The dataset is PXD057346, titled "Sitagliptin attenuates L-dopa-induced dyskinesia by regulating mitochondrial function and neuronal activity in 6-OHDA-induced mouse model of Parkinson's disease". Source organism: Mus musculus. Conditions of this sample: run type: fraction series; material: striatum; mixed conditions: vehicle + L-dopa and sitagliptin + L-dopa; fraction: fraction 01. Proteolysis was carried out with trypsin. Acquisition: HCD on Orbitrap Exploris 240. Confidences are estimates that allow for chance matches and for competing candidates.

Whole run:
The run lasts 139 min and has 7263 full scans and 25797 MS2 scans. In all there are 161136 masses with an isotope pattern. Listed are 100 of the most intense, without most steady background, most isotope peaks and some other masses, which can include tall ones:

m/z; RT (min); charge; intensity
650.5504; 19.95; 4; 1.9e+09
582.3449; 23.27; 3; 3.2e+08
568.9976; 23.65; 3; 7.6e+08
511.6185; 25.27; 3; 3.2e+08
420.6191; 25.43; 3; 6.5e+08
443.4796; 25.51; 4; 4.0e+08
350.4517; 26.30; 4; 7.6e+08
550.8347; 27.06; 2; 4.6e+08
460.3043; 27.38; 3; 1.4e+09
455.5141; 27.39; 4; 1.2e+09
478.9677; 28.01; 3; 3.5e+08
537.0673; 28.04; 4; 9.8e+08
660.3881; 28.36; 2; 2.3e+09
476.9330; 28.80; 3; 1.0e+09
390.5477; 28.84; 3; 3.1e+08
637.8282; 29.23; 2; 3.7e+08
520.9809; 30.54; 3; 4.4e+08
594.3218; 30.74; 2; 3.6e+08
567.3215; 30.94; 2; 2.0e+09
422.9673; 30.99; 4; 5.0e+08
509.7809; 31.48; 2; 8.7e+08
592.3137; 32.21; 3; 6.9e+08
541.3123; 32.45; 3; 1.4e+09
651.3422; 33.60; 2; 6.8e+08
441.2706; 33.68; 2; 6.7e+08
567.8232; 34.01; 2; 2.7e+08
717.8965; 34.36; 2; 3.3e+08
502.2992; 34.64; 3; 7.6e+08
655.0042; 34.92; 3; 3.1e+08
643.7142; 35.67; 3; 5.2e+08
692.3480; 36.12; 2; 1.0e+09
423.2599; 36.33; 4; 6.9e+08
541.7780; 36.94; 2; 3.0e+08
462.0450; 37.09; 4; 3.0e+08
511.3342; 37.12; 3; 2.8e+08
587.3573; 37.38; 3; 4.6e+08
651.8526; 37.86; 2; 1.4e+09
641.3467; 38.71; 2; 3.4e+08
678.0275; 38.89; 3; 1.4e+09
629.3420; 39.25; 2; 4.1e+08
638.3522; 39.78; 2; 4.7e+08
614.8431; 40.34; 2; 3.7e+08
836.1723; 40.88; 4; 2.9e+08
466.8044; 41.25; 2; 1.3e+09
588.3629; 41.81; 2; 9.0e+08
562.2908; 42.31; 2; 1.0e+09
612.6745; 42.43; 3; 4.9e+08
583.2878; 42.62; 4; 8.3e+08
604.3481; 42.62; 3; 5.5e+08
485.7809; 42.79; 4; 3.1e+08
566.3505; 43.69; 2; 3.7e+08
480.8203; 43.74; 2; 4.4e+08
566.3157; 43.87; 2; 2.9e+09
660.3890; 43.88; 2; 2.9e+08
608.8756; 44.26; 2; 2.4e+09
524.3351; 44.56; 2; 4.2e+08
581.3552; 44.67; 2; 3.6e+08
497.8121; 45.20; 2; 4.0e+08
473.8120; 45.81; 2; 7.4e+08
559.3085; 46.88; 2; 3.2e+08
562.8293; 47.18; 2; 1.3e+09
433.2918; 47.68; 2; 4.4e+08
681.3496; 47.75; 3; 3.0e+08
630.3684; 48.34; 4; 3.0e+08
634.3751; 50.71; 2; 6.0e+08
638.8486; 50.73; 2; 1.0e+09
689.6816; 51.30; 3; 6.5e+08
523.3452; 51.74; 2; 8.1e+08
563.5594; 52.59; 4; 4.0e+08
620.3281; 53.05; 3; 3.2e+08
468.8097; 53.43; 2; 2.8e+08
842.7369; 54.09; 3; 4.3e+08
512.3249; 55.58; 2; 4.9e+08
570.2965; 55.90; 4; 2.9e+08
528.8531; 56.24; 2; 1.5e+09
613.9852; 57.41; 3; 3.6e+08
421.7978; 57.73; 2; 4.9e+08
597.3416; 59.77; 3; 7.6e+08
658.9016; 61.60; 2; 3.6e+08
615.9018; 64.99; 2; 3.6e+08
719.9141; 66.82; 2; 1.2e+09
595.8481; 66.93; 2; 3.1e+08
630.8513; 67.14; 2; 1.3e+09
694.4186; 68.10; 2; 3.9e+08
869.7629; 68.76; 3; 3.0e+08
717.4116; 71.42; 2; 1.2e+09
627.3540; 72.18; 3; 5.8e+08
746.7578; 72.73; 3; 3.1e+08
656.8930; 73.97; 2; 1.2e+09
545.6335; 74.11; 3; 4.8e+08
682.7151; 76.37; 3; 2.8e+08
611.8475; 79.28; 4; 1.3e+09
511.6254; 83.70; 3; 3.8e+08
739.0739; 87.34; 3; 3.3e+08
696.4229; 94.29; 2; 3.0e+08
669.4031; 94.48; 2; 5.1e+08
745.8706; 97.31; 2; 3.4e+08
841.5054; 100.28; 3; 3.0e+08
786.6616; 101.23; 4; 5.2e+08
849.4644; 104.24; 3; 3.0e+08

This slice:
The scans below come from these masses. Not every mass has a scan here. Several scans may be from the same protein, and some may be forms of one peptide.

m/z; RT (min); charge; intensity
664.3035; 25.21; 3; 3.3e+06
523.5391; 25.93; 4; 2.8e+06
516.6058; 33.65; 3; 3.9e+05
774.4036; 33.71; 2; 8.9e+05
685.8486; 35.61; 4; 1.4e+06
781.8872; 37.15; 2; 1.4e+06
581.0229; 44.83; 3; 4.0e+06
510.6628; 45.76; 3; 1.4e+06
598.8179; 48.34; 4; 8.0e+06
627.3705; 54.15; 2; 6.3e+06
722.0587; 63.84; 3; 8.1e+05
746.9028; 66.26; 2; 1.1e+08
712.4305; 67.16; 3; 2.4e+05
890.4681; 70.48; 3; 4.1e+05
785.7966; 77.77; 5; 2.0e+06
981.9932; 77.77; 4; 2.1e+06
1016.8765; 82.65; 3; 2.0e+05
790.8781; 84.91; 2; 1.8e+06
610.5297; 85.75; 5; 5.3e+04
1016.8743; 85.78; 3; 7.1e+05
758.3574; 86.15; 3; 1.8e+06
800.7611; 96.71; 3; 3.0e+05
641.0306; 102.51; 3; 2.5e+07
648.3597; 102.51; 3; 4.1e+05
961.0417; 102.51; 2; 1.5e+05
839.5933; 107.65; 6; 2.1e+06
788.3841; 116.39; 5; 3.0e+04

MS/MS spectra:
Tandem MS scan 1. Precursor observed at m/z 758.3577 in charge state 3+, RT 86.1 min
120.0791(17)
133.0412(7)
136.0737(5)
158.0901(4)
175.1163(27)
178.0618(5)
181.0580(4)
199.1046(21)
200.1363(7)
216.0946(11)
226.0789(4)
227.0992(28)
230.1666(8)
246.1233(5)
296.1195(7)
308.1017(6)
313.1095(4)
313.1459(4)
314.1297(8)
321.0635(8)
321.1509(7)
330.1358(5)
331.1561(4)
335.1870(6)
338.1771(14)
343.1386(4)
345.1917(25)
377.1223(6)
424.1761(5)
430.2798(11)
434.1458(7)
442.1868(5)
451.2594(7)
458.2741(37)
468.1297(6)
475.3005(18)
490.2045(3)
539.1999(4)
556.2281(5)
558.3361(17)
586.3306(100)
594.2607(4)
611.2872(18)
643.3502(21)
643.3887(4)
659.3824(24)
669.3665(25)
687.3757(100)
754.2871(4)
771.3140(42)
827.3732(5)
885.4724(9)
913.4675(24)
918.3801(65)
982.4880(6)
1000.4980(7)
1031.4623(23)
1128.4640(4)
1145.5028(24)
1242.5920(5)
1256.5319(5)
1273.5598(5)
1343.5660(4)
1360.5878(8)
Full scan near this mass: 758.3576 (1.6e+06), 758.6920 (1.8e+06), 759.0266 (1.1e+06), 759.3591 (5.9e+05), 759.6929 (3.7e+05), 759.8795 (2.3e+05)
Match: (+229.16)-DLQTPESQNLFC(+57.02)C(+57.02)LYR (almost certain, 99%)
Fragment assignments: y1 (175.1163) | y2 (338.1771) | y3 (451.2594) | y4 (611.2872) | y5 (771.3140) | y6 (918.3801) | y7 (1031.4623) | y8 (1145.5028) | y9 (1273.5598) | y10 (1360.5878) | b1 (345.1917) | b2 (458.2741) | b3 (586.3306) | b4 (687.3757) | b6 (913.4675) | b7 (1000.4980) | b9 (1242.5920) | y1-NH3 (158.0901) | y2-NH3 (321.1509) | y4-NH3 (594.2607) | y5-NH3 (754.2871) | y9-NH3 (1256.5319) | y10-NH3 (1343.5660) | b4-H2O (669.3665) | b7-H2O (982.4880) | a2 (430.2798) | a3 (558.3361) | a4 (659.3824) | a6 (885.4724) | int TP (199.1046) | int SQ (216.0946) | int PE (227.0992) | int PES-H2O (296.1195) | int FC(+57.02) (308.1017) | int PES (314.1297) | int C(+57.02)C(+57.02) (321.0635) | int SQN (330.1358) | int C(+57.02)C(+57.02)L (434.1458) | int PESQ (442.1868) | int FC(+57.02)C(+57.02) (468.1297) | int PESQN (556.2281) | immonium F (120.0791) | immonium C(cam) (133.0412) | immonium Y (136.0737) | whole tag (230.1666)

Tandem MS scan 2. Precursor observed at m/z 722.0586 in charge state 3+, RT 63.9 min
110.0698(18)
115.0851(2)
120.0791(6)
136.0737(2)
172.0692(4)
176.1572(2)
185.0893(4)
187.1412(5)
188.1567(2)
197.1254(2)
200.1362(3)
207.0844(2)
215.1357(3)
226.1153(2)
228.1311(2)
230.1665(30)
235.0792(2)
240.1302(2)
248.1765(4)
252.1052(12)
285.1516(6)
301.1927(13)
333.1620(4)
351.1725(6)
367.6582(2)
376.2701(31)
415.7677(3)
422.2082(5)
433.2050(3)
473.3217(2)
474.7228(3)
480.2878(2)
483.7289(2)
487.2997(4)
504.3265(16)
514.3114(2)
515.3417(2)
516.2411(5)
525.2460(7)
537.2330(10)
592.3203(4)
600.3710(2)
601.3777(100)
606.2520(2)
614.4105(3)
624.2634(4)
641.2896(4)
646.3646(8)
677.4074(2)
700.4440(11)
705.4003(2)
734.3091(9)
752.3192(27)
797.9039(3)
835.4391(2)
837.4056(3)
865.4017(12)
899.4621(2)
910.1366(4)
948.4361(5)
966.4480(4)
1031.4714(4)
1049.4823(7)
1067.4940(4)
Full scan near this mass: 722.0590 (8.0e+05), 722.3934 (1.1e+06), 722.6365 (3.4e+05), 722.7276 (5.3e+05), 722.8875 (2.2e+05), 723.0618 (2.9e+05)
Match: HNVADSQITTIGNLVPQK(+229.16) (almost certain, 99%)
Fragment assignments: y1 (376.2701) | y2 (504.3265) | y3 (601.3777) | y3++ (301.1927) | y4 (700.4440) | b2 (252.1052) | b3 (351.1725) | b4 (422.2082) | b5 (537.2330) | b6 (624.2634) | b7 (752.3192) | b8 (865.4017) | b8++ (433.2050) | b9 (966.4480) | b9++ (483.7289) | b10 (1067.4940) | y2-NH3 (487.2997) | b2-NH3 (235.0792) | b3-H2O (333.1620) | b6-H2O (606.2520) | b7-H2O (734.3091) | b7-H2O++ (367.6582) | b9-H2O (948.4361) | b9-H2O++ (474.7228) | b10-H2O (1049.4823) | b10-H2O++ (525.2460) | a8 (837.4056) | int GN (172.0692) | int IT-CO (187.1412) | int VP (197.1254) | int NL-CO (200.1362) | int IT (215.1357) | int PQ (226.1153) | int NL (228.1311) | int NVA (285.1516) | immonium H (110.0698) | whole tag (230.1665)

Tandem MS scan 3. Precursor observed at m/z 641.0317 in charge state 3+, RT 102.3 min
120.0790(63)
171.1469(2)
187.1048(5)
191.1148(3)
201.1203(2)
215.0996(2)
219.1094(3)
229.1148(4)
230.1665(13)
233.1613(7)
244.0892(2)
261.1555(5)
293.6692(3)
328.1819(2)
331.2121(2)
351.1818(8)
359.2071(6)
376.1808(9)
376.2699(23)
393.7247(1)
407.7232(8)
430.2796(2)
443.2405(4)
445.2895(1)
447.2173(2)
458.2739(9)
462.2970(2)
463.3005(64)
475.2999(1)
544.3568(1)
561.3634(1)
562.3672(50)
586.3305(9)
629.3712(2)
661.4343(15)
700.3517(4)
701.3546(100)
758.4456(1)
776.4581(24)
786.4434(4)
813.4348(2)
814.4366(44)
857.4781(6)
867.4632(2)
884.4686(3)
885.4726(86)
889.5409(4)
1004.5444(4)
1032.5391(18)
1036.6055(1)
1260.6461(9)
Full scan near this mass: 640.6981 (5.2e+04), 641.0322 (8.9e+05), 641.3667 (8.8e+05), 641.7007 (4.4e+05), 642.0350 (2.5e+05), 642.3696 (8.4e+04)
Match: (+229.16)-EVQDLAFLDVVSK(+229.16) (almost certain, 99%)
Fragment assignments: y1 (376.2699) | y2 (463.3005) | y3 (562.3672) | y4 (661.4343) | y5 (776.4581) | y6 (889.5409) | y7 (1036.6055) | b1 (359.2071) | b2 (458.2739) | b3 (586.3305) | b4 (701.3546) | b5 (814.4366) | b6 (885.4726) | b7 (1032.5391) | b9 (1260.6461) | y2-H2O (445.2895) | y3-H2O (544.3568) | y5-H2O (758.4456) | b6-H2O (867.4632) | a1 (331.2121) | a2 (430.2796) | a5 (786.4434) | a6 (857.4781) | a7 (1004.5444) | int VS (187.1048) | int AF-CO (191.1148) | int DL-CO (201.1203) | int DV (215.0996) | int AF (219.1094) | int DL (229.1148) | int FL-CO (233.1613) | int QD (244.0892) | int FL (261.1555) | int LDV (328.1819) | int FLD (376.1808) | int DLAF (447.2173) | immonium F (120.0790) | whole tag (230.1665)

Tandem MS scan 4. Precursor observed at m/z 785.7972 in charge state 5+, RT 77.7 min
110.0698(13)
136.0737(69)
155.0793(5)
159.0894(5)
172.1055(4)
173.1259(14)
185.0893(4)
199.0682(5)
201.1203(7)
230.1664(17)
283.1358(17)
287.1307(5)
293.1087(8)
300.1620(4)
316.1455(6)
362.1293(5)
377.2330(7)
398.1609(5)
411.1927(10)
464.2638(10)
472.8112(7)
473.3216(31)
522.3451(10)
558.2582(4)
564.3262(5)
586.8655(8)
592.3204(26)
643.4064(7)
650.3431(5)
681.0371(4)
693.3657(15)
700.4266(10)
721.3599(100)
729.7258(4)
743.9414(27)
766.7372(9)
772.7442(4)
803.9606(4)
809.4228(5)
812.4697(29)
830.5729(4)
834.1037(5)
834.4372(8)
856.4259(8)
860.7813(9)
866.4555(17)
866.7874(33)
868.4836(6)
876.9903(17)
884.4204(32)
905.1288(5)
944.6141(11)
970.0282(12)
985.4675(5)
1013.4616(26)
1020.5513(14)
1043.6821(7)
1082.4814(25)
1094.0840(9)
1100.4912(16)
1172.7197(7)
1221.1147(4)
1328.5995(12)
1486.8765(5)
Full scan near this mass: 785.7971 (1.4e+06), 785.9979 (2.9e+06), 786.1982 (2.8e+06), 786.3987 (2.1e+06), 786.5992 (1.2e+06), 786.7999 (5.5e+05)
Match: (+229.16)-FSQEYESIDPGQQFTWEHSNLEVNK(+229.16)PK(+229.16) (almost certain, 99%)
Fragment assignments: y2 (473.3216) | y3 (830.5729) | y4 (944.6141) | y4++ (472.8112) | y5 (1043.6821) | y5++ (522.3451) | y6 (1172.7197) | y6++ (586.8655) | y7++ (643.4064) | y8++ (700.4266) | y9 (1486.8765) | y9++ (743.9414) | y10++ (812.4697) | y11++ (876.9903) | y12++ (970.0282) | y13++ (1020.5513) | y14++ (1094.0840) | y14+++ (729.7258) | y17+++ (834.1037) | y18+++ (866.4555) | b1 (377.2330) | b2 (464.2638) | b3 (592.3204) | b4 (721.3599) | b5 (884.4204) | b6 (1013.4616) | b7 (1100.4912) | b9 (1328.5995) | y10-NH3++ (803.9606) | y11-NH3++ (868.4836) | b7-H2O (1082.4814) | a3 (564.3262) | a4 (693.3657) | a5 (856.4259) | a6 (985.4675) | int PG (155.0793) | int SI-CO (173.1259) | int SI (201.1203) | int PGQ (283.1358) | int EY (293.1087) | int SID (316.1455) | int DPGQ (398.1609) | int PGQQ (411.1927) | int PGQQF (558.2582) | immonium H (110.0698) | immonium Y (136.0737) | immonium W (159.0894) | whole tag (230.1664) | y17+++ isotope (834.4372) | y18+++ isotope (866.7874)

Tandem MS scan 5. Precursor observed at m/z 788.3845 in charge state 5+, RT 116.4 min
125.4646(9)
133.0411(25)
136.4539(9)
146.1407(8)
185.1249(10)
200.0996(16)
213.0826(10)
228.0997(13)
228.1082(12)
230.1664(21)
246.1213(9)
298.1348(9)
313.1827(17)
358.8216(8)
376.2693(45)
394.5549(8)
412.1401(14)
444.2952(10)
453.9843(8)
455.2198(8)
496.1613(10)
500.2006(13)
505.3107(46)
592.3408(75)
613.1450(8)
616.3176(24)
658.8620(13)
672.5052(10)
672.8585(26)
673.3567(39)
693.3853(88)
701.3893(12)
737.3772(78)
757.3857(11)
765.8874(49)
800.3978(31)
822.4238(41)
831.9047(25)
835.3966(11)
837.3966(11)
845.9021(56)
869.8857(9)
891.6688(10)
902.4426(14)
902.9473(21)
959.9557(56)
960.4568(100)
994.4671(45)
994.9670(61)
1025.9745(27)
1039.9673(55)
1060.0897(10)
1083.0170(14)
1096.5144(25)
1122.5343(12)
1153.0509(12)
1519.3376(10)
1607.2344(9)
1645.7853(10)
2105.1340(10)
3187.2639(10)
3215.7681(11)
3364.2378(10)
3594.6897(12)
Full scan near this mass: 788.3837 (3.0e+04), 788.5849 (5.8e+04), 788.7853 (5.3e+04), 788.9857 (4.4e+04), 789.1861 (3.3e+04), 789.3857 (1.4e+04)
Match: (+229.16)-ITAADRTEGSLEGC(+57.02)LDC(+57.02)LLQALAQN(+0.98)NAETSEK(+229.16) (about even, 55%); else (+229.16)-ITAADRTEGSLEGC(+57.02)LDC(+57.02)LLQALAQNN(+0.98)AETSEK(+229.16) (less likely, 30%)
Fragment assignments for the first candidate: y1 (376.2693) | y2 (505.3107) | y3 (592.3408) | y4 (693.3853) | y5 (822.4238) | y8 (1122.5343) | b2 (444.2952) | b5 (701.3893) | b10++ (616.3176) | b11++ (672.8585) | b12++ (737.3772) | b13++ (765.8874) | b14++ (845.9021) | b15++ (902.4426) | b16++ (959.9557) | b17++ (1039.9673) | b18++ (1096.5144) | b19++ (1153.0509) | b14-NH3++ (837.3966) | int AL (185.1249) | int QA (200.0996) | int LQA (313.1827) | immonium C(cam) (133.0411) | whole tag (230.1664) | b11++ isotope (673.3567) | b15++ isotope (902.9473) | b16++ isotope (960.4568)

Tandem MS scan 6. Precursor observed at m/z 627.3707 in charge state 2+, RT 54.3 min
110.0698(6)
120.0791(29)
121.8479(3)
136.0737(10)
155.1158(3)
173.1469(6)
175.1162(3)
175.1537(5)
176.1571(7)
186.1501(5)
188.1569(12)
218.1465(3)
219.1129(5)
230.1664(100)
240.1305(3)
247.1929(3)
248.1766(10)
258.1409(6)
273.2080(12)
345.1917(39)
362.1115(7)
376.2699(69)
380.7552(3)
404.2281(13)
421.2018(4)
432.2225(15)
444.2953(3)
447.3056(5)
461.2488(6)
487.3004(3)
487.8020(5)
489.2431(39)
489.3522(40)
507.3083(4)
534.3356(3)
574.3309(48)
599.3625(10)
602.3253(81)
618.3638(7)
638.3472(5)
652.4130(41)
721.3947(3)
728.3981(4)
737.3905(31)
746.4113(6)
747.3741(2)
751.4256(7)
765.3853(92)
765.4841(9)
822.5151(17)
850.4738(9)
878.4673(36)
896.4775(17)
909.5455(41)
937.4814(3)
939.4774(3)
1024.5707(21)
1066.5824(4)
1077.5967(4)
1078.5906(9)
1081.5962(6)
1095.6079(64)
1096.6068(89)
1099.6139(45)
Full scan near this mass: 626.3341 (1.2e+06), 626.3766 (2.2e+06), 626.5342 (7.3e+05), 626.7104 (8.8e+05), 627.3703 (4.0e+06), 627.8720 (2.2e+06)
Match: (+229.16)-DSGLYLK(+229.16) (almost certain, 99%)
Fragment assignments: y1 (376.2699) | y2 (489.3522) | y3 (652.4130) | y5 (822.5151) | y6 (909.5455) | b1 (345.1917) | b2 (432.2225) | b3 (489.2431) | b4 (602.3253) | b5 (765.3853) | b6 (878.4673) | b5-H2O (747.3741) | a2 (404.2281) | a3 (461.2488) | a4 (574.3309) | a5 (737.3905) | a6 (850.4738) | precursor-H2O++ (618.3638) | int SGL-H2O (240.1305) | int SGL (258.1409) | int SGLY (421.2018) | immonium Y (136.0737) | whole tag (230.1664)

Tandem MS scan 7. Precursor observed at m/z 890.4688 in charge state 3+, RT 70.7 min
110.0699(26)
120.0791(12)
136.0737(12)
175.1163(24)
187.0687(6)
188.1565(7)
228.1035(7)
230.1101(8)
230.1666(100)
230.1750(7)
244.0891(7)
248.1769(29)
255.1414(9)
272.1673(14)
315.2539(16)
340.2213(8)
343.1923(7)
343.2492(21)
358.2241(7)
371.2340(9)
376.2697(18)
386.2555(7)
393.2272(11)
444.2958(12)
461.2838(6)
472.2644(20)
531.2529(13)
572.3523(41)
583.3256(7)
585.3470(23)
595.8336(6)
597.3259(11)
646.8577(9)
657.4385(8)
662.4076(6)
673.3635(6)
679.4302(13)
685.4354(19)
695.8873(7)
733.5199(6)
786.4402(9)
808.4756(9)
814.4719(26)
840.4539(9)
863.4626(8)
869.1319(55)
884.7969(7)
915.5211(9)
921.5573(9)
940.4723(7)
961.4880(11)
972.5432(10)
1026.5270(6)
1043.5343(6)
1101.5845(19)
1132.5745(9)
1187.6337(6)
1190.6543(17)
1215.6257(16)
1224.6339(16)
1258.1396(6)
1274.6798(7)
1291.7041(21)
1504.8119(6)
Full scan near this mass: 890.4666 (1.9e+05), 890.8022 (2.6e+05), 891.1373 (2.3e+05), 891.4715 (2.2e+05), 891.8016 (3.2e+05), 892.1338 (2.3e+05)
Match: (+229.16)-LTQIETGENVTGM(+15.99)ELEFK(+229.16)R (almost certain, 99%)
Fragment assignments: y1 (175.1163) | y3 (679.4302) | y3++ (340.2213) | y4 (808.4756) | y5 (921.5573) | y5++ (461.2838) | b1 (343.2492) | b2 (444.2958) | b3 (572.3523) | b4 (685.4354) | b5 (814.4719) | b6 (915.5211) | b7 (972.5432) | b8 (1101.5845) | b9 (1215.6257) | y3-NH3 (662.4076) | y8-CH4SO (1190.6543) | y9-CH4SO (1291.7041) | y11-CH4SO (1504.8119) | a1 (315.2539) | a4 (657.4385) | a9 (1187.6337) | precursor-CH4SO+++ (869.1319) | precursor-NH3+++ (884.7969) | int TQI (343.1923) | immonium F (120.0791) | whole tag (230.1666)

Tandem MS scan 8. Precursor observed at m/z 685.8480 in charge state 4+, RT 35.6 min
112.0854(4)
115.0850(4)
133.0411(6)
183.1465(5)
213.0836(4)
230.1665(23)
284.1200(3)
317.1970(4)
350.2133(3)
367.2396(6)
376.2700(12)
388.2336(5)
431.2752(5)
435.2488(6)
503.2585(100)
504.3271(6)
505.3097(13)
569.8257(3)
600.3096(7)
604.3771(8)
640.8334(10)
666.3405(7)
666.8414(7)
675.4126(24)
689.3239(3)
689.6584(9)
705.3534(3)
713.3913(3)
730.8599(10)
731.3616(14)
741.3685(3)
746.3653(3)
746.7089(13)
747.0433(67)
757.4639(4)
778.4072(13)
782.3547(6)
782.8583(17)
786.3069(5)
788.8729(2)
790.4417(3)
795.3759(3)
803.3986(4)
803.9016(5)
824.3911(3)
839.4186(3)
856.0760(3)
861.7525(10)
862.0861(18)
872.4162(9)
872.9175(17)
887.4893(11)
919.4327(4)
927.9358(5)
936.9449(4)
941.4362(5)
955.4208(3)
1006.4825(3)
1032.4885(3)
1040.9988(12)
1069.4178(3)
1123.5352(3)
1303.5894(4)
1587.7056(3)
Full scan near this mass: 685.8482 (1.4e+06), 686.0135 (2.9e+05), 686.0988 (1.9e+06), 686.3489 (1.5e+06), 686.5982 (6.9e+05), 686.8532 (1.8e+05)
Match: (+229.16)-SADPIRQPADEGRAC(+57.02)PDAVEK(+229.16) (almost certain, 99%)
Fragment assignments: y1 (376.2700) | y2 (505.3097) | y3 (604.3771) | y4 (675.4126) | y5 (790.4417) | y6 (887.4893) | y10++ (666.3405) | y11++ (730.8599) | y14++ (872.4162) | y18+++ (746.7089) | b1 (317.1970) | b2 (388.2336) | b3 (503.2585) | b4 (600.3096) | b5 (713.3913) | b6++ (435.2488) | b10++ (640.8334) | b11++ (705.3534) | b17+++ (689.3239) | y15-NH3++ (927.9358) | b13-NH3++ (803.3986) | int DP (213.0836) | int ADP (284.1200) | int PIR (367.2396) | immonium R-NH3 (112.0854) | immonium C(cam) (133.0411) | whole tag (230.1665) | y10++ isotope (666.8414) | y11++ isotope (731.3616) | b13-NH3++ isotope (803.9016) | y14++ isotope (872.9175)

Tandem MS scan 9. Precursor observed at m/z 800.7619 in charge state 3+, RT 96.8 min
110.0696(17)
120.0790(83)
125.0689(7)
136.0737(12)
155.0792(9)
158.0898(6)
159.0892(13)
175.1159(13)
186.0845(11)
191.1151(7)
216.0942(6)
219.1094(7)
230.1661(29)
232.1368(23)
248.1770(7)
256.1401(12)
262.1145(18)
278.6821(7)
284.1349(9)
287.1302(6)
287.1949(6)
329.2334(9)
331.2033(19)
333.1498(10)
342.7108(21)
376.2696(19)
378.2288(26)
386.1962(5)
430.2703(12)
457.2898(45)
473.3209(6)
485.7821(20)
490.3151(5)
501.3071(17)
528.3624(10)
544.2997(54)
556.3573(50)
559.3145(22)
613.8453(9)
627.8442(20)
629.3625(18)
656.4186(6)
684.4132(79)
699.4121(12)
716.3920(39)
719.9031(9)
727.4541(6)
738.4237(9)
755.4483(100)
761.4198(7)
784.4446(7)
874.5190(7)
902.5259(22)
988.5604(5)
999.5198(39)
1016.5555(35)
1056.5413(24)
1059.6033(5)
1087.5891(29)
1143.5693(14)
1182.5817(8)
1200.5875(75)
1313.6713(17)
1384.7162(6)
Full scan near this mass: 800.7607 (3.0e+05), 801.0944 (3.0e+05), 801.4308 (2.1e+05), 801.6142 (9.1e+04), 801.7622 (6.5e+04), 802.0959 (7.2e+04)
Match: (+229.16)-VQVQAFNAIGSGPWSQAVVGR (almost certain, 99%)
Fragment assignments: y1 (175.1159) | y2 (232.1368) | y3 (331.2033) | y4 (430.2703) | y5 (501.3071) | y6 (629.3625) | y7 (716.3920) | y9 (999.5198) | y10 (1056.5413) | y11 (1143.5693) | y12 (1200.5875) | y13 (1313.6713) | y14 (1384.7162) | b1 (329.2334) | b2 (457.2898) | b3 (556.3573) | b4 (684.4132) | b5 (755.4483) | b7 (1016.5555) | b8 (1087.5891) | y1-NH3 (158.0898) | y12-H2O (1182.5817) | b5-NH3 (738.4237) | a3 (528.3624) | a4 (656.4186) | a5 (727.4541) | a7 (988.5604) | a8 (1059.6033) | int GP (155.0792) | int NA (186.0845) | int AF-CO (191.1151) | int SQ (216.0942) | int AF (219.1094) | int PW-CO (256.1401) | int FN (262.1145) | int PW (284.1349) | int SQA (287.1302) | int AFN (333.1498) | int SQAV (386.1962) | immonium F (120.0790) | immonium W (159.0892) | whole tag (230.1661)

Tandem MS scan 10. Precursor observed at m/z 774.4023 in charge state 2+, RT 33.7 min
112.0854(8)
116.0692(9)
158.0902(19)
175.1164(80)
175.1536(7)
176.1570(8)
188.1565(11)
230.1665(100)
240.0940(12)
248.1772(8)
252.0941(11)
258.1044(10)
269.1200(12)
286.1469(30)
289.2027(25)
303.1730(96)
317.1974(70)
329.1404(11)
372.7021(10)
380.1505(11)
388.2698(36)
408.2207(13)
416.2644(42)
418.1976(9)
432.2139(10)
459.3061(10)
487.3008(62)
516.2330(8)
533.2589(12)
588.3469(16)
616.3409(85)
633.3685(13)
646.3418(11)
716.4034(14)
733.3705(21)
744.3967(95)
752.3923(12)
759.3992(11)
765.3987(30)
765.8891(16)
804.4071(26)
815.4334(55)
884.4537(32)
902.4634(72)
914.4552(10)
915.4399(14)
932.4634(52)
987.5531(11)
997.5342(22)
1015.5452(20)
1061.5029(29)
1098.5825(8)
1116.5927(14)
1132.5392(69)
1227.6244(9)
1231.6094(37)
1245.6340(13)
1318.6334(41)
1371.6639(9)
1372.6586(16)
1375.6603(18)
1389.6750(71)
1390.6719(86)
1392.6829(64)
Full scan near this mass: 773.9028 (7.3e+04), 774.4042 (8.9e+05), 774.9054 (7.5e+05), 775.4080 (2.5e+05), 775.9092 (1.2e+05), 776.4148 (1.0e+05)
Match: (+229.16)-SVAQ(+0.98)QASLTEQR (almost certain, 99%)
Fragment assignments: y1 (175.1164) | y2 (303.1730) | y3 (432.2139) | y4 (533.2589) | y5 (646.3418) | y6 (733.3705) | y7 (804.4071) | y8 (932.4634) | y9 (1061.5029) | y10 (1132.5392) | y11 (1231.6094) | b1 (317.1974) | b2 (416.2644) | b3 (487.3008) | b4 (616.3409) | b5 (744.3967) | b6 (815.4334) | b7 (902.4634) | b8 (1015.5452) | b9 (1116.5927) | b10 (1245.6340) | y1-NH3 (158.0902) | y2-NH3 (286.1469) | y4-NH3 (516.2330) | y8-H2O (914.4552) | y8-NH3 (915.4399) | b7-H2O (884.4537) | b8-H2O (997.5342) | b9-H2O (1098.5825) | b10-H2O (1227.6244) | a1 (289.2027) | a2 (388.2698) | a3 (459.3061) | a4 (588.3469) | a5 (716.4034) | a8 (987.5531) | precursor-H2O++ (765.3987) | precursor-NH3++ (765.8891) | int Q(+0.98)Q (258.1044) | int AQ(+0.98)Q (329.1404) | immonium R-NH3 (112.0854) | whole tag (230.1665)

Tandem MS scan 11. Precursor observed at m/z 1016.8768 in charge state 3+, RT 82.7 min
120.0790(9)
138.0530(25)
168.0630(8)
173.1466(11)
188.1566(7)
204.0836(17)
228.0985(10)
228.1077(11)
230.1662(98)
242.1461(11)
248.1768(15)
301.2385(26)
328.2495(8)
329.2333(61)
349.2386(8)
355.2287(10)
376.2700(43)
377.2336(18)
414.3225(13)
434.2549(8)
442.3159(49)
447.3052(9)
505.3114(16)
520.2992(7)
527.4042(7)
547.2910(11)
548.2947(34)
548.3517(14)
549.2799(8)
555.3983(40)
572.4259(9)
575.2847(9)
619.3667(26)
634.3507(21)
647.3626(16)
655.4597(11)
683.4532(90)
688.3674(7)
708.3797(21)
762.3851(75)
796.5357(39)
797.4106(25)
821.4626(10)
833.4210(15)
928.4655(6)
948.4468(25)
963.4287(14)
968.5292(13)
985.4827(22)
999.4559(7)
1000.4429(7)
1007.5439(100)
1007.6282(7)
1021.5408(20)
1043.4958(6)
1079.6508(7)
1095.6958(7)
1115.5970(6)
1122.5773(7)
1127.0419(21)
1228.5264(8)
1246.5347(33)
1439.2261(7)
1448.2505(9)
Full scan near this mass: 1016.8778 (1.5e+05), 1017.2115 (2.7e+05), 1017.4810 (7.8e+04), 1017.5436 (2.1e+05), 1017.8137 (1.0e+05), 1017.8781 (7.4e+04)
Match: (+229.16)-VIIQLPAN(+0.98)GGK(+229.16)EC(+57.02)SDPLYEEK(+229.16) (almost certain, 98%)
Fragment assignments: y1 (376.2700) | y2 (505.3114) | y3 (634.3507) | y4 (797.4106) | y6 (1007.5439) | y7 (1122.5773) | y11++ (928.4655) | y13++ (985.4827) | y16++ (1127.0419) | b1 (329.2333) | b2 (442.3159) | b3 (555.3983) | b4 (683.4532) | b5 (796.5357) | b8 (1079.6508) | b15++ (1021.5408) | a1 (301.2385) | a2 (414.3225) | a3 (527.4042) | a4 (655.4597) | int IQ (242.1461) | int IIQ (355.2287) | whole tag (230.1662)

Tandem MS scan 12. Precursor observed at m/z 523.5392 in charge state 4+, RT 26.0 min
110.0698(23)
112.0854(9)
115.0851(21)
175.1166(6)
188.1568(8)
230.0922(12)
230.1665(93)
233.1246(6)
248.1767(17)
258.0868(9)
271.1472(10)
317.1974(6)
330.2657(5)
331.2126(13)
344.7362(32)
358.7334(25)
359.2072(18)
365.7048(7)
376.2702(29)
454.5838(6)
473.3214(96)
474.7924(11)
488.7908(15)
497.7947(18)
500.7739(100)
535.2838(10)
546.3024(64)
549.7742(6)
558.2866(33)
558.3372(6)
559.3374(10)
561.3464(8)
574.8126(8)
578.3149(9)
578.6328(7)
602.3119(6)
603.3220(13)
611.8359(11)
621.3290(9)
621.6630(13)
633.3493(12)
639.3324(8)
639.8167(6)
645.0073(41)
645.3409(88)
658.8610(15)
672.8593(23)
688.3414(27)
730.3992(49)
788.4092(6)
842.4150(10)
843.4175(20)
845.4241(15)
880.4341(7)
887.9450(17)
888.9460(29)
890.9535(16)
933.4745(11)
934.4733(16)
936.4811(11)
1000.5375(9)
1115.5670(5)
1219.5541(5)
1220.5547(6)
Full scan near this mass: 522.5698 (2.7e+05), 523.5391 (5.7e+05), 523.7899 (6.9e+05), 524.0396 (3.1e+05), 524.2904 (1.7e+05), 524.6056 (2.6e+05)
Match: (+229.16)-EK(+229.16)PYN(+0.98)GGRPC(+57.02)PK(+229.16) (almost certain, 99%)
Fragment assignments: y1 (376.2702) | y2 (473.3214) | y3 (633.3493) | y4 (730.3992) | y4++ (365.7048) | y7 (1000.5375) | y7++ (500.7739) | y8 (1115.5670) | y8++ (558.2866) | y9++ (639.8167) | y10++ (688.3414) | y11+++ (578.3149) | b1 (359.2072) | b2++ (358.7334) | b4++ (488.7908) | b5++ (546.3024) | b6++ (574.8126) | b7++ (603.3220) | b8+++ (454.5838) | y8-NH3++ (549.7742) | b8-NH3++ (672.8593) | a1 (331.2126) | int PC(+57.02)-CO (230.0922) | int PC(+57.02) (258.0868) | int GGR (271.1472) | immonium R-NH3 (112.0854) | whole tag (230.1665)

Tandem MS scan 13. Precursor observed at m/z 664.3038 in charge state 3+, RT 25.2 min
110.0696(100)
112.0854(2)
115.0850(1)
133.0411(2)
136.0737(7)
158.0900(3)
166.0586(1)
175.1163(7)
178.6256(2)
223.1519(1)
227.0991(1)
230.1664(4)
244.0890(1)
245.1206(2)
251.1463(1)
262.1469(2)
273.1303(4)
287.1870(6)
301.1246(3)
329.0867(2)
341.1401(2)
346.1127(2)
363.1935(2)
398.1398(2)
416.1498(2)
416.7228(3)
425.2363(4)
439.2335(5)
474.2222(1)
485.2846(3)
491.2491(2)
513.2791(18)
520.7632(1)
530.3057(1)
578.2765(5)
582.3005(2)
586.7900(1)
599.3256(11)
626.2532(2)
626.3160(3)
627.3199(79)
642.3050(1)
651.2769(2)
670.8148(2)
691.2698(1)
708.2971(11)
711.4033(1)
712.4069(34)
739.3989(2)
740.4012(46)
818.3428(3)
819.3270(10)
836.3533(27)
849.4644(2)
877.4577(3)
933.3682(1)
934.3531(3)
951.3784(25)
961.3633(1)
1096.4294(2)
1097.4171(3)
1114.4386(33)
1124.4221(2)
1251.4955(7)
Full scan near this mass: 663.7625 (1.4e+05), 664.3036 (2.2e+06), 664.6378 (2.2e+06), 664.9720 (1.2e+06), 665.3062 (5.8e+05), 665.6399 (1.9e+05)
Match: (+229.16)-GPENLHYDQGC(+57.02)QTSR (almost certain, 99%)
Fragment assignments: y1 (175.1163) | y2 (262.1469) | y3 (363.1935) | y4 (491.2491) | y5 (651.2769) | y6 (708.2971) | y7 (836.3533) | y8 (951.3784) | y9 (1114.4386) | y10 (1251.4955) | y10++ (626.2532) | b1 (287.1870) | b3 (513.2791) | b4 (627.3199) | b5 (740.4012) | b6 (877.4577) | b6++ (439.2335) | b7++ (520.7632) | b8++ (578.2765) | b9++ (642.3050) | b10++ (670.8148) | y1-NH3 (158.0900) | y2-NH3 (245.1206) | y4-NH3 (474.2222) | y6-NH3 (691.2698) | y7-H2O (818.3428) | y7-NH3 (819.3270) | y8-H2O (933.3682) | y8-NH3 (934.3531) | y9-H2O (1096.4294) | y9-NH3 (1097.4171) | a3 (485.2846) | a4 (599.3256) | a5 (712.4069) | a6 (849.4644) | int LH-CO (223.1519) | int PE (227.0991) | int EN (244.0890) | int LH (251.1463) | int HY-CO (273.1303) | int HY (301.1246) | int PEN (341.1401) | int QGC(+57.02) (346.1127) | int HYD (416.1498) | immonium H (110.0696) | immonium R-NH3 (112.0854) | immonium C(cam) (133.0411) | immonium Y (136.0737) | whole tag (230.1664)

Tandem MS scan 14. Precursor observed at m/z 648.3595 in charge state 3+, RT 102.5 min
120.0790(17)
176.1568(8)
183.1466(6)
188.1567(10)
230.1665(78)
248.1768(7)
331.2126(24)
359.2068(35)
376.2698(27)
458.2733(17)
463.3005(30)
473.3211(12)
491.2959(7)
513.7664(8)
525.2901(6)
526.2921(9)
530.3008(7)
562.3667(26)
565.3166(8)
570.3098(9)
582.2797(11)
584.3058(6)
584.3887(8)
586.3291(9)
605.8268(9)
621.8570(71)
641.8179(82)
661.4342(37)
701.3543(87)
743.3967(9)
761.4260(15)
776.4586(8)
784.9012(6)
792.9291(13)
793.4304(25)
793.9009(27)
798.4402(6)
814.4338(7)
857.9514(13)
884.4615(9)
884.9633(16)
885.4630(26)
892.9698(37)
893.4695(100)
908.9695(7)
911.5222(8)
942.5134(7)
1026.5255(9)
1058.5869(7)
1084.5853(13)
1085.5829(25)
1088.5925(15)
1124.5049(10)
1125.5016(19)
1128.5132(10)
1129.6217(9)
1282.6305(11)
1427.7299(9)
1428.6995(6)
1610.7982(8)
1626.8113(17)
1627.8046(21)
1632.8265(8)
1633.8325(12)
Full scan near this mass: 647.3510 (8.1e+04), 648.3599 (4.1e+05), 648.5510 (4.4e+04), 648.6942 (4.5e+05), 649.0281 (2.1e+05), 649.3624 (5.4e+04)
Against scan 3, this peptide measures about 21.98 Da heavier. Shared peaks include scan 3's b2, b3, b4, b5, y1, y2, y3 and y4. Moved by the same mass: scan 3's b9 to 1282.6305, y5 to 798.4402, y6 to 911.5222, y7 to 1058.5869.
Match: (+229.16)-EVQDLAFLDVVSK(+229.16) with a sodium ion in place of a proton (+21.982 Da); the site is not settled (highly likely, 90%)
Fragment assignments: y1 (376.2698) | y2 (463.3005) | y3 (562.3667) | y4 (661.4342) | y5 (798.4402) | y6 (911.5222) | y7 (1058.5869) | y8 (1129.6217) | y8++ (565.3166) | y9++ (621.8570) | y11++ (743.3967) | y12++ (792.9291) | b1 (359.2068) | b2 (458.2733) | b3 (586.3291) | b4 (701.3543) | b5 (814.4338) | b9 (1282.6305) | a1 (331.2126) | immonium F (120.0790) | whole tag (230.1665)

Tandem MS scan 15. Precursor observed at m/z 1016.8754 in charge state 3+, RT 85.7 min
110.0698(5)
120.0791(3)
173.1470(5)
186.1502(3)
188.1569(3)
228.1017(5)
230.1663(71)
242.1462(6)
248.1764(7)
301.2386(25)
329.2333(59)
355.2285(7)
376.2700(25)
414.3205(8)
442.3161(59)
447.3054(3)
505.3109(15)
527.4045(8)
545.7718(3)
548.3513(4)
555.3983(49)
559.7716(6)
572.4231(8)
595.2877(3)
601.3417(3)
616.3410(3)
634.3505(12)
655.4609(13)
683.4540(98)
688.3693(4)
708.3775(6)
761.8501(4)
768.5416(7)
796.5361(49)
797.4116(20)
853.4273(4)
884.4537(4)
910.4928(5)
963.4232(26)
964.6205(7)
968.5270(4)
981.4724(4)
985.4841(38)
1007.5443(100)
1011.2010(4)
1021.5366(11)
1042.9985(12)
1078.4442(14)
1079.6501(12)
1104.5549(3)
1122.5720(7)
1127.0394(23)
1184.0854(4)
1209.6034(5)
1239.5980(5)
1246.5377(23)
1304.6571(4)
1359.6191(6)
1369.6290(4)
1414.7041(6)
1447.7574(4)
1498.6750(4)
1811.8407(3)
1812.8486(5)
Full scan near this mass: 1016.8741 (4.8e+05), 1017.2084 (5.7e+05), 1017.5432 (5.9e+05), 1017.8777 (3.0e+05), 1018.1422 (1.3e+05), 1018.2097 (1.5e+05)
The same precursor as scan 11, but 3 min later. Shared peaks include that scan's y1, y2, y3, y4, y6, y7, y13++ and y16++.
Match: (+229.16)-VIIQLPAN(+0.98)GGK(+229.16)EC(+57.02)SDPLYEEK(+229.16) (almost certain, 99%)
Fragment assignments: y1 (376.2700) | y2 (505.3109) | y3 (634.3505) | y4 (797.4116) | y5 (910.4928) | y6 (1007.5443) | y7 (1122.5720) | y8 (1209.6034) | y9 (1369.6290) | y10 (1498.6750) | y13++ (985.4841) | y14++ (1042.9985) | y16++ (1127.0394) | b1 (329.2333) | b2 (442.3161) | b3 (555.3983) | b4 (683.4540) | b5 (796.5361) | b7 (964.6205) | b8 (1079.6501) | b15++ (1021.5366) | y3-H2O (616.3410) | y7-H2O (1104.5549) | a1 (301.2386) | a2 (414.3205) | a3 (527.4045) | a4 (655.4609) | a5 (768.5416) | precursor-NH3+++ (1011.2010) | int IQ (242.1462) | int IIQ (355.2285) | int GGK(+229.16)E (601.3417) | whole tag (230.1663)

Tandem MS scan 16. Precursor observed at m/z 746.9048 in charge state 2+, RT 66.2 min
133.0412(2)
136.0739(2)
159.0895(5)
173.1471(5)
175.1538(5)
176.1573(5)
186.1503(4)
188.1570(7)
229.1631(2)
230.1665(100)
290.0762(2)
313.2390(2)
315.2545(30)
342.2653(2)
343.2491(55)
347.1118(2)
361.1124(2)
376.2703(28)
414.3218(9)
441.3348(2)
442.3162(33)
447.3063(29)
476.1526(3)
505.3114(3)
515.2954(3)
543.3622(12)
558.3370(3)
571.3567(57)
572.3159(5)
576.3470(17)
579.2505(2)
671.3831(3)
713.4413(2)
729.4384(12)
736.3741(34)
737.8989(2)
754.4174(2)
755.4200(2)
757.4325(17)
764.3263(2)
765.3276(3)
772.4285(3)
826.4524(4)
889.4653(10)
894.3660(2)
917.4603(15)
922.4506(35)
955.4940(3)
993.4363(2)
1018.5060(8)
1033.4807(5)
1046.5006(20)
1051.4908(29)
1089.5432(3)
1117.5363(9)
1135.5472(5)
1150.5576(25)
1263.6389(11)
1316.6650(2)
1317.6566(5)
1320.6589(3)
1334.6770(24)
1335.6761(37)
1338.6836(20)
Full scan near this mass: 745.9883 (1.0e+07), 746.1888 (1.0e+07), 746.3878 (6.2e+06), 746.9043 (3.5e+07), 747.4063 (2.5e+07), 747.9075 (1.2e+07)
Match: (+229.16)-LVEWC(+57.02)EAK(+229.16) (almost certain, 99%)
Fragment assignments: y1 (376.2703) | y2 (447.3063) | y3 (576.3470) | y4 (736.3741) | y5 (922.4506) | y6 (1051.4908) | y7 (1150.5576) | b1 (343.2491) | b2 (442.3162) | b3 (571.3567) | b4 (757.4325) | b5 (917.4603) | b6 (1046.5006) | b7 (1117.5363) | y3-H2O (558.3370) | y6-H2O (1033.4807) | a1 (315.2545) | a2 (414.3218) | a3 (543.3622) | a4 (729.4384) | a5 (889.4653) | a6 (1018.5060) | a7 (1089.5432) | precursor-H2O++ (737.8989) | int C(+57.02)E (290.0762) | int WC(+57.02) (347.1118) | int C(+57.02)EA (361.1124) | int EWC(+57.02) (476.1526) | immonium C(cam) (133.0412) | immonium W (159.0895) | whole tag (230.1665)

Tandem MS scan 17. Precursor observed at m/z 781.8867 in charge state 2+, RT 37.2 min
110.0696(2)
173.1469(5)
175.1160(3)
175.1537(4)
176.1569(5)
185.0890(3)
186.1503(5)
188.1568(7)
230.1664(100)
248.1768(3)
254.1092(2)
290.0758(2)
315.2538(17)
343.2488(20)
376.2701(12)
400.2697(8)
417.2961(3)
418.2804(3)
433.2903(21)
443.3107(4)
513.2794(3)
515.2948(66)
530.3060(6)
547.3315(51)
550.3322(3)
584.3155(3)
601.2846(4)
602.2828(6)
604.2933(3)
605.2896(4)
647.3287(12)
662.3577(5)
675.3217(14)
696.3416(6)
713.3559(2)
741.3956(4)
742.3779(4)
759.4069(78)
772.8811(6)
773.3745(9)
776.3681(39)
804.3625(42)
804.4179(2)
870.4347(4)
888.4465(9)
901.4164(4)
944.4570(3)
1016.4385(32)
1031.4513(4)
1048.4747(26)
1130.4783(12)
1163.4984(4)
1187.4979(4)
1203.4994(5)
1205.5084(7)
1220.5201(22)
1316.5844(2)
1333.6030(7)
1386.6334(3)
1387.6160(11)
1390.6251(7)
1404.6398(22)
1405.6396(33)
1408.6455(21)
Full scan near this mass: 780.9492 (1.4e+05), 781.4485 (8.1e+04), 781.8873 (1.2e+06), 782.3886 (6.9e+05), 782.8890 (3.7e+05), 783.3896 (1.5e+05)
Match: (+229.16)-LGDC(+57.02)EPDNGK(+229.16) (almost certain, 99%)
Fragment assignments: y1 (376.2701) | y2 (433.2903) | y3 (547.3315) | y4 (662.3577) | y5 (759.4069) | y6 (888.4465) | y7 (1048.4747) | y8 (1163.4984) | y9 (1220.5201) | b1 (343.2488) | b2 (400.2697) | b3 (515.2948) | b4 (675.3217) | b5 (804.3625) | b6 (901.4164) | b7 (1016.4385) | b8 (1130.4783) | b9 (1187.4979) | y3-NH3 (530.3060) | y5-H2O (741.3956) | y5-NH3 (742.3779) | y6-H2O (870.4347) | y7-NH3 (1031.4513) | y9-NH3 (1203.4994) | a1 (315.2538) | a4 (647.3287) | a5 (776.3681) | precursor-H2O++ (772.8811) | precursor-NH3++ (773.3745) | int C(+57.02)E (290.0758) | whole tag (230.1664)

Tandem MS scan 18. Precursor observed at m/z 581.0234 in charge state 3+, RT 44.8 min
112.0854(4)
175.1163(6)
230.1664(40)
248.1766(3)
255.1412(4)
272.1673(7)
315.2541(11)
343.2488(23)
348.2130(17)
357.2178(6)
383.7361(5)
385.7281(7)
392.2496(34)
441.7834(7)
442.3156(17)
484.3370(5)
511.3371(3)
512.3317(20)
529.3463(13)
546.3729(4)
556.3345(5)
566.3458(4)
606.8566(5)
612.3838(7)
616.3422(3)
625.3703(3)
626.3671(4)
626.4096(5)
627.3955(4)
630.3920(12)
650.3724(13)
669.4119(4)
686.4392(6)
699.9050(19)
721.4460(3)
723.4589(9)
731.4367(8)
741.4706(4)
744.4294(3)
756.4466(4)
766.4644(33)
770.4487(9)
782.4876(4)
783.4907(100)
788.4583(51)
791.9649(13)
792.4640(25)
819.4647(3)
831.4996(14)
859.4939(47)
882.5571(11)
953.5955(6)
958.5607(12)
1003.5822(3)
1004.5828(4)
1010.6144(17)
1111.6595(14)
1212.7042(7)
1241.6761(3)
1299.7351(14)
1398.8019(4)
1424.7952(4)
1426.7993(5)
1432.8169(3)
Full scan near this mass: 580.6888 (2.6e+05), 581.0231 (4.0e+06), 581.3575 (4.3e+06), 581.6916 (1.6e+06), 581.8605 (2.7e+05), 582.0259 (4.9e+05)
Match: (+229.16)-LVSTTGAVPGK(+229.16)PR (almost certain, 99%)
Fragment assignments: y1 (175.1163) | y2 (272.1673) | y4 (686.4392) | y5 (783.4907) | y5++ (392.2496) | y6 (882.5571) | y6++ (441.7834) | y7 (953.5955) | y8 (1010.6144) | y9 (1111.6595) | y9++ (556.3345) | y10 (1212.7042) | y10++ (606.8566) | y11 (1299.7351) | y11++ (650.3724) | y12 (1398.8019) | y12++ (699.9050) | b1 (343.2488) | b2 (442.3156) | b3 (529.3463) | b4 (630.3920) | b5 (731.4367) | b6 (788.4583) | b7 (859.4939) | b8 (958.5607) | y2-NH3 (255.1412) | y4-NH3 (669.4119) | y5-NH3 (766.4644) | y5-NH3++ (383.7361) | b3-H2O (511.3371) | b4-H2O (612.3838) | b6-H2O (770.4487) | a1 (315.2541) | a7 (831.4996) | int PGK(+229.16) (512.3317) | immonium R-NH3 (112.0854) | whole tag (230.1664)

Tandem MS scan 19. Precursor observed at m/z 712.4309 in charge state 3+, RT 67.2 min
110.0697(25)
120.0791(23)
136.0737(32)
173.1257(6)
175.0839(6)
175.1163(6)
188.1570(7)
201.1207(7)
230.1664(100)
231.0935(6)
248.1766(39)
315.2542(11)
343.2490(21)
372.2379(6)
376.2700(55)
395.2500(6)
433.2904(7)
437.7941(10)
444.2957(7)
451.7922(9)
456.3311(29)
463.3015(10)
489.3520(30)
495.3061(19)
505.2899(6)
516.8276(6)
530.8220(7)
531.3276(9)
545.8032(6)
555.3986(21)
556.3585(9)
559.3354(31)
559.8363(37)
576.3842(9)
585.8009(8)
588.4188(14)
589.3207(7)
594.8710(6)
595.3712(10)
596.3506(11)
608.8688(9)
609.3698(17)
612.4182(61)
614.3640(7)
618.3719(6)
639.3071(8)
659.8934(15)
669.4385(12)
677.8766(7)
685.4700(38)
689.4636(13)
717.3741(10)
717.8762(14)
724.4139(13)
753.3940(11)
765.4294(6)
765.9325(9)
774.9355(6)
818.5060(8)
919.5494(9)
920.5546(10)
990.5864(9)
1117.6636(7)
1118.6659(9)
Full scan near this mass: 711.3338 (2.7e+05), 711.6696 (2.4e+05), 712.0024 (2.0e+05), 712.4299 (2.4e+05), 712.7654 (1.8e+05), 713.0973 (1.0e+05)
Match: (+229.16)-AK(+229.16)MLSAGVTETVLK(+229.16) (almost certain, 99%)
Fragment assignments: y1 (376.2700) | y2 (489.3520) | y3 (588.4188) | y4 (689.4636) | y5 (818.5060) | y6 (919.5494) | b3++ (395.2500) | b4++ (451.7922) | b5++ (495.3061) | b6++ (530.8220) | b7 (1117.6636) | b7++ (559.3354) | b8++ (608.8688) | b11-H2O++ (765.4294) | whole tag (230.1664) | b7++ isotope (559.8363) | b11-H2O++ isotope (765.9325) | y6 isotope (920.5546) | b7 isotope (1118.6659)

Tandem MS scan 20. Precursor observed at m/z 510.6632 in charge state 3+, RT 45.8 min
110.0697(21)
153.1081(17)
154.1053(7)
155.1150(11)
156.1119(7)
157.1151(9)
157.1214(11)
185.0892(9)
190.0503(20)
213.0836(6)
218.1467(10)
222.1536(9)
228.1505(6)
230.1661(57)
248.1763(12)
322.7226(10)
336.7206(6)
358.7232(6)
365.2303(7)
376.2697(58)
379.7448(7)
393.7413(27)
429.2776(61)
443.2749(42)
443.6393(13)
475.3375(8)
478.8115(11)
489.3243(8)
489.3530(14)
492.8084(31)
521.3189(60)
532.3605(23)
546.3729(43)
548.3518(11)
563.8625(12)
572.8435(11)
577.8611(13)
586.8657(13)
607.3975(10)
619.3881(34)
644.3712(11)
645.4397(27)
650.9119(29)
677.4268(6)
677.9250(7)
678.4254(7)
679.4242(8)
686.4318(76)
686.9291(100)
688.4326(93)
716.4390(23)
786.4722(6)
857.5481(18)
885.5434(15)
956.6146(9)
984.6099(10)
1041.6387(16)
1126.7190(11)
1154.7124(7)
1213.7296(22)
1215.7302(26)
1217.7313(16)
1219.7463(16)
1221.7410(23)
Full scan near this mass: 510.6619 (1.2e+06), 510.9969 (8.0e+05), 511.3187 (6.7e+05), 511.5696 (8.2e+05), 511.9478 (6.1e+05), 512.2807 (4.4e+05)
Match: (+229.16)-K(+229.16)GAP(+15.99)GVGIK(+229.16) (about even, 50%)
Fragment assignments: y1 (376.2697) | y2 (489.3530) | y3 (546.3729) | y4 (645.4397) | b2++ (322.7226) | b5 (885.5434) | b5++ (443.2749) | b6 (984.6099) | b6++ (492.8084) | b7 (1041.6387) | b7++ (521.3189) | b8 (1154.7124) | b8++ (577.8611) | a5 (857.5481) | a6 (956.6146) | a8 (1126.7190) | whole tag (230.1661)

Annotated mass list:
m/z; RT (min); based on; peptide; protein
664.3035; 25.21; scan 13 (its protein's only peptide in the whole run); (+229.16)-GPENLHYDQGC(+57.02)QTSR; Zmym2 (rests on one peptide)
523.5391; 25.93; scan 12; (+229.16)-EK(+229.16)PYN(+0.98)GGRPC(+57.02)PK(+229.16); Thsd7a
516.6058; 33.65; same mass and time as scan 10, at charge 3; (+229.16)-SVAQ(+0.98)QASLTEQR; Rap1gds1
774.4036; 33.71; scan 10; (+229.16)-SVAQ(+0.98)QASLTEQR; Rap1gds1
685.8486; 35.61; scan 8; (+229.16)-SADPIRQPADEGRAC(+57.02)PDAVEK(+229.16); Thsd7a
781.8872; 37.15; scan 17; (+229.16)-LGDC(+57.02)EPDNGK(+229.16); Thsd7a
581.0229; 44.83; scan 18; (+229.16)-LVSTTGAVPGK(+229.16)PR; Ptprd
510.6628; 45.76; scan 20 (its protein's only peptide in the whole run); (+229.16)-K(+229.16)GAP(+15.99)GVGIK(+229.16) (only a guess); Col4a4, if the peptide is right (rests on one peptide)
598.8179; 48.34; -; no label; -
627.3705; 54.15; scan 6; (+229.16)-DSGLYLK(+229.16); Vac14
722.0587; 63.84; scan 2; HNVADSQITTIGNLVPQK(+229.16); Ptprd
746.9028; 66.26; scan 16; (+229.16)-LVEWC(+57.02)EAK(+229.16); Rap1gds1
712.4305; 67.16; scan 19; (+229.16)-AK(+229.16)MLSAGVTETVLK(+229.16); Rap1gds1
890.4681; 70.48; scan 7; (+229.16)-LTQIETGENVTGM(+15.99)ELEFK(+229.16)R; Ptprd
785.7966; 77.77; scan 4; (+229.16)-FSQEYESIDPGQQFTWEHSNLEVNK(+229.16)PK(+229.16); Ptprd
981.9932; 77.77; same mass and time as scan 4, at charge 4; (+229.16)-FSQEYESIDPGQQFTWEHSNLEVNK(+229.16)PK(+229.16); Ptprd
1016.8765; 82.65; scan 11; (+229.16)-VIIQLPAN(+0.98)GGK(+229.16)EC(+57.02)SDPLYEEK(+229.16); Thsd7a
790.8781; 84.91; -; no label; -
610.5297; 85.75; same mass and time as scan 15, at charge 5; (+229.16)-VIIQLPAN(+0.98)GGK(+229.16)EC(+57.02)SDPLYEEK(+229.16); Thsd7a
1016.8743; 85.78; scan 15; (+229.16)-VIIQLPAN(+0.98)GGK(+229.16)EC(+57.02)SDPLYEEK(+229.16); Thsd7a
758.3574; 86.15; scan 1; (+229.16)-DLQTPESQNLFC(+57.02)C(+57.02)LYR; Vac14
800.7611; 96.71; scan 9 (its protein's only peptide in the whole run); (+229.16)-VQVQAFNAIGSGPWSQAVVGR; Sdk2 (rests on one peptide)
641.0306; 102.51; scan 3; (+229.16)-EVQDLAFLDVVSK(+229.16); Rap1gds1
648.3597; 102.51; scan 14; (+229.16)-EVQDLAFLDVVSK(+229.16) + a sodium ion in place of a proton (+21.982 Da) (site open); Rap1gds1
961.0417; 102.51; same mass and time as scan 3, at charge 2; (+229.16)-EVQDLAFLDVVSK(+229.16); Rap1gds1
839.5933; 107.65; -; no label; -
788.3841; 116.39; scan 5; (+229.16)-ITAADRTEGSLEGC(+57.02)LDC(+57.02)LLQALAQN(+0.98)NAETSEK(+229.16) (uncertain); Rap1gds1

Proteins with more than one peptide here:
- Scans 1 and 6: 2 peptides of Protein VAC14 homolog (Vac14, Q80WQ2). These scans cover residues 86-92 and 608-623 of its 782 residues.
- Scans 2, 4, 7 and 18: 4 peptides of Receptor-type tyrosine-protein phosphatase delta (Ptprd, Q64487). These scans cover residues 469-486, 816-828, 1357-1383 and 1632-1650 of its 1912 residues.
- Scans 3, 5, 10, 14, 16 and 19: 5 peptides of Rap1 GTPase-GDP dissociation stimulator 1 (Rap1gds1, E9Q912). These scans cover residues 13-44, 396-409, 450-457, 571-583 and 591-602 of its 607 residues.
- Scans 8, 11, 12, 15 and 17: 4 peptides of Thrombospondin type-1 domain-containing protein 7A (Thsd7a, Q69ZU6). These scans cover residues 570-579, 791-811, 1053-1064 and 1178-1198 of its 1645 residues.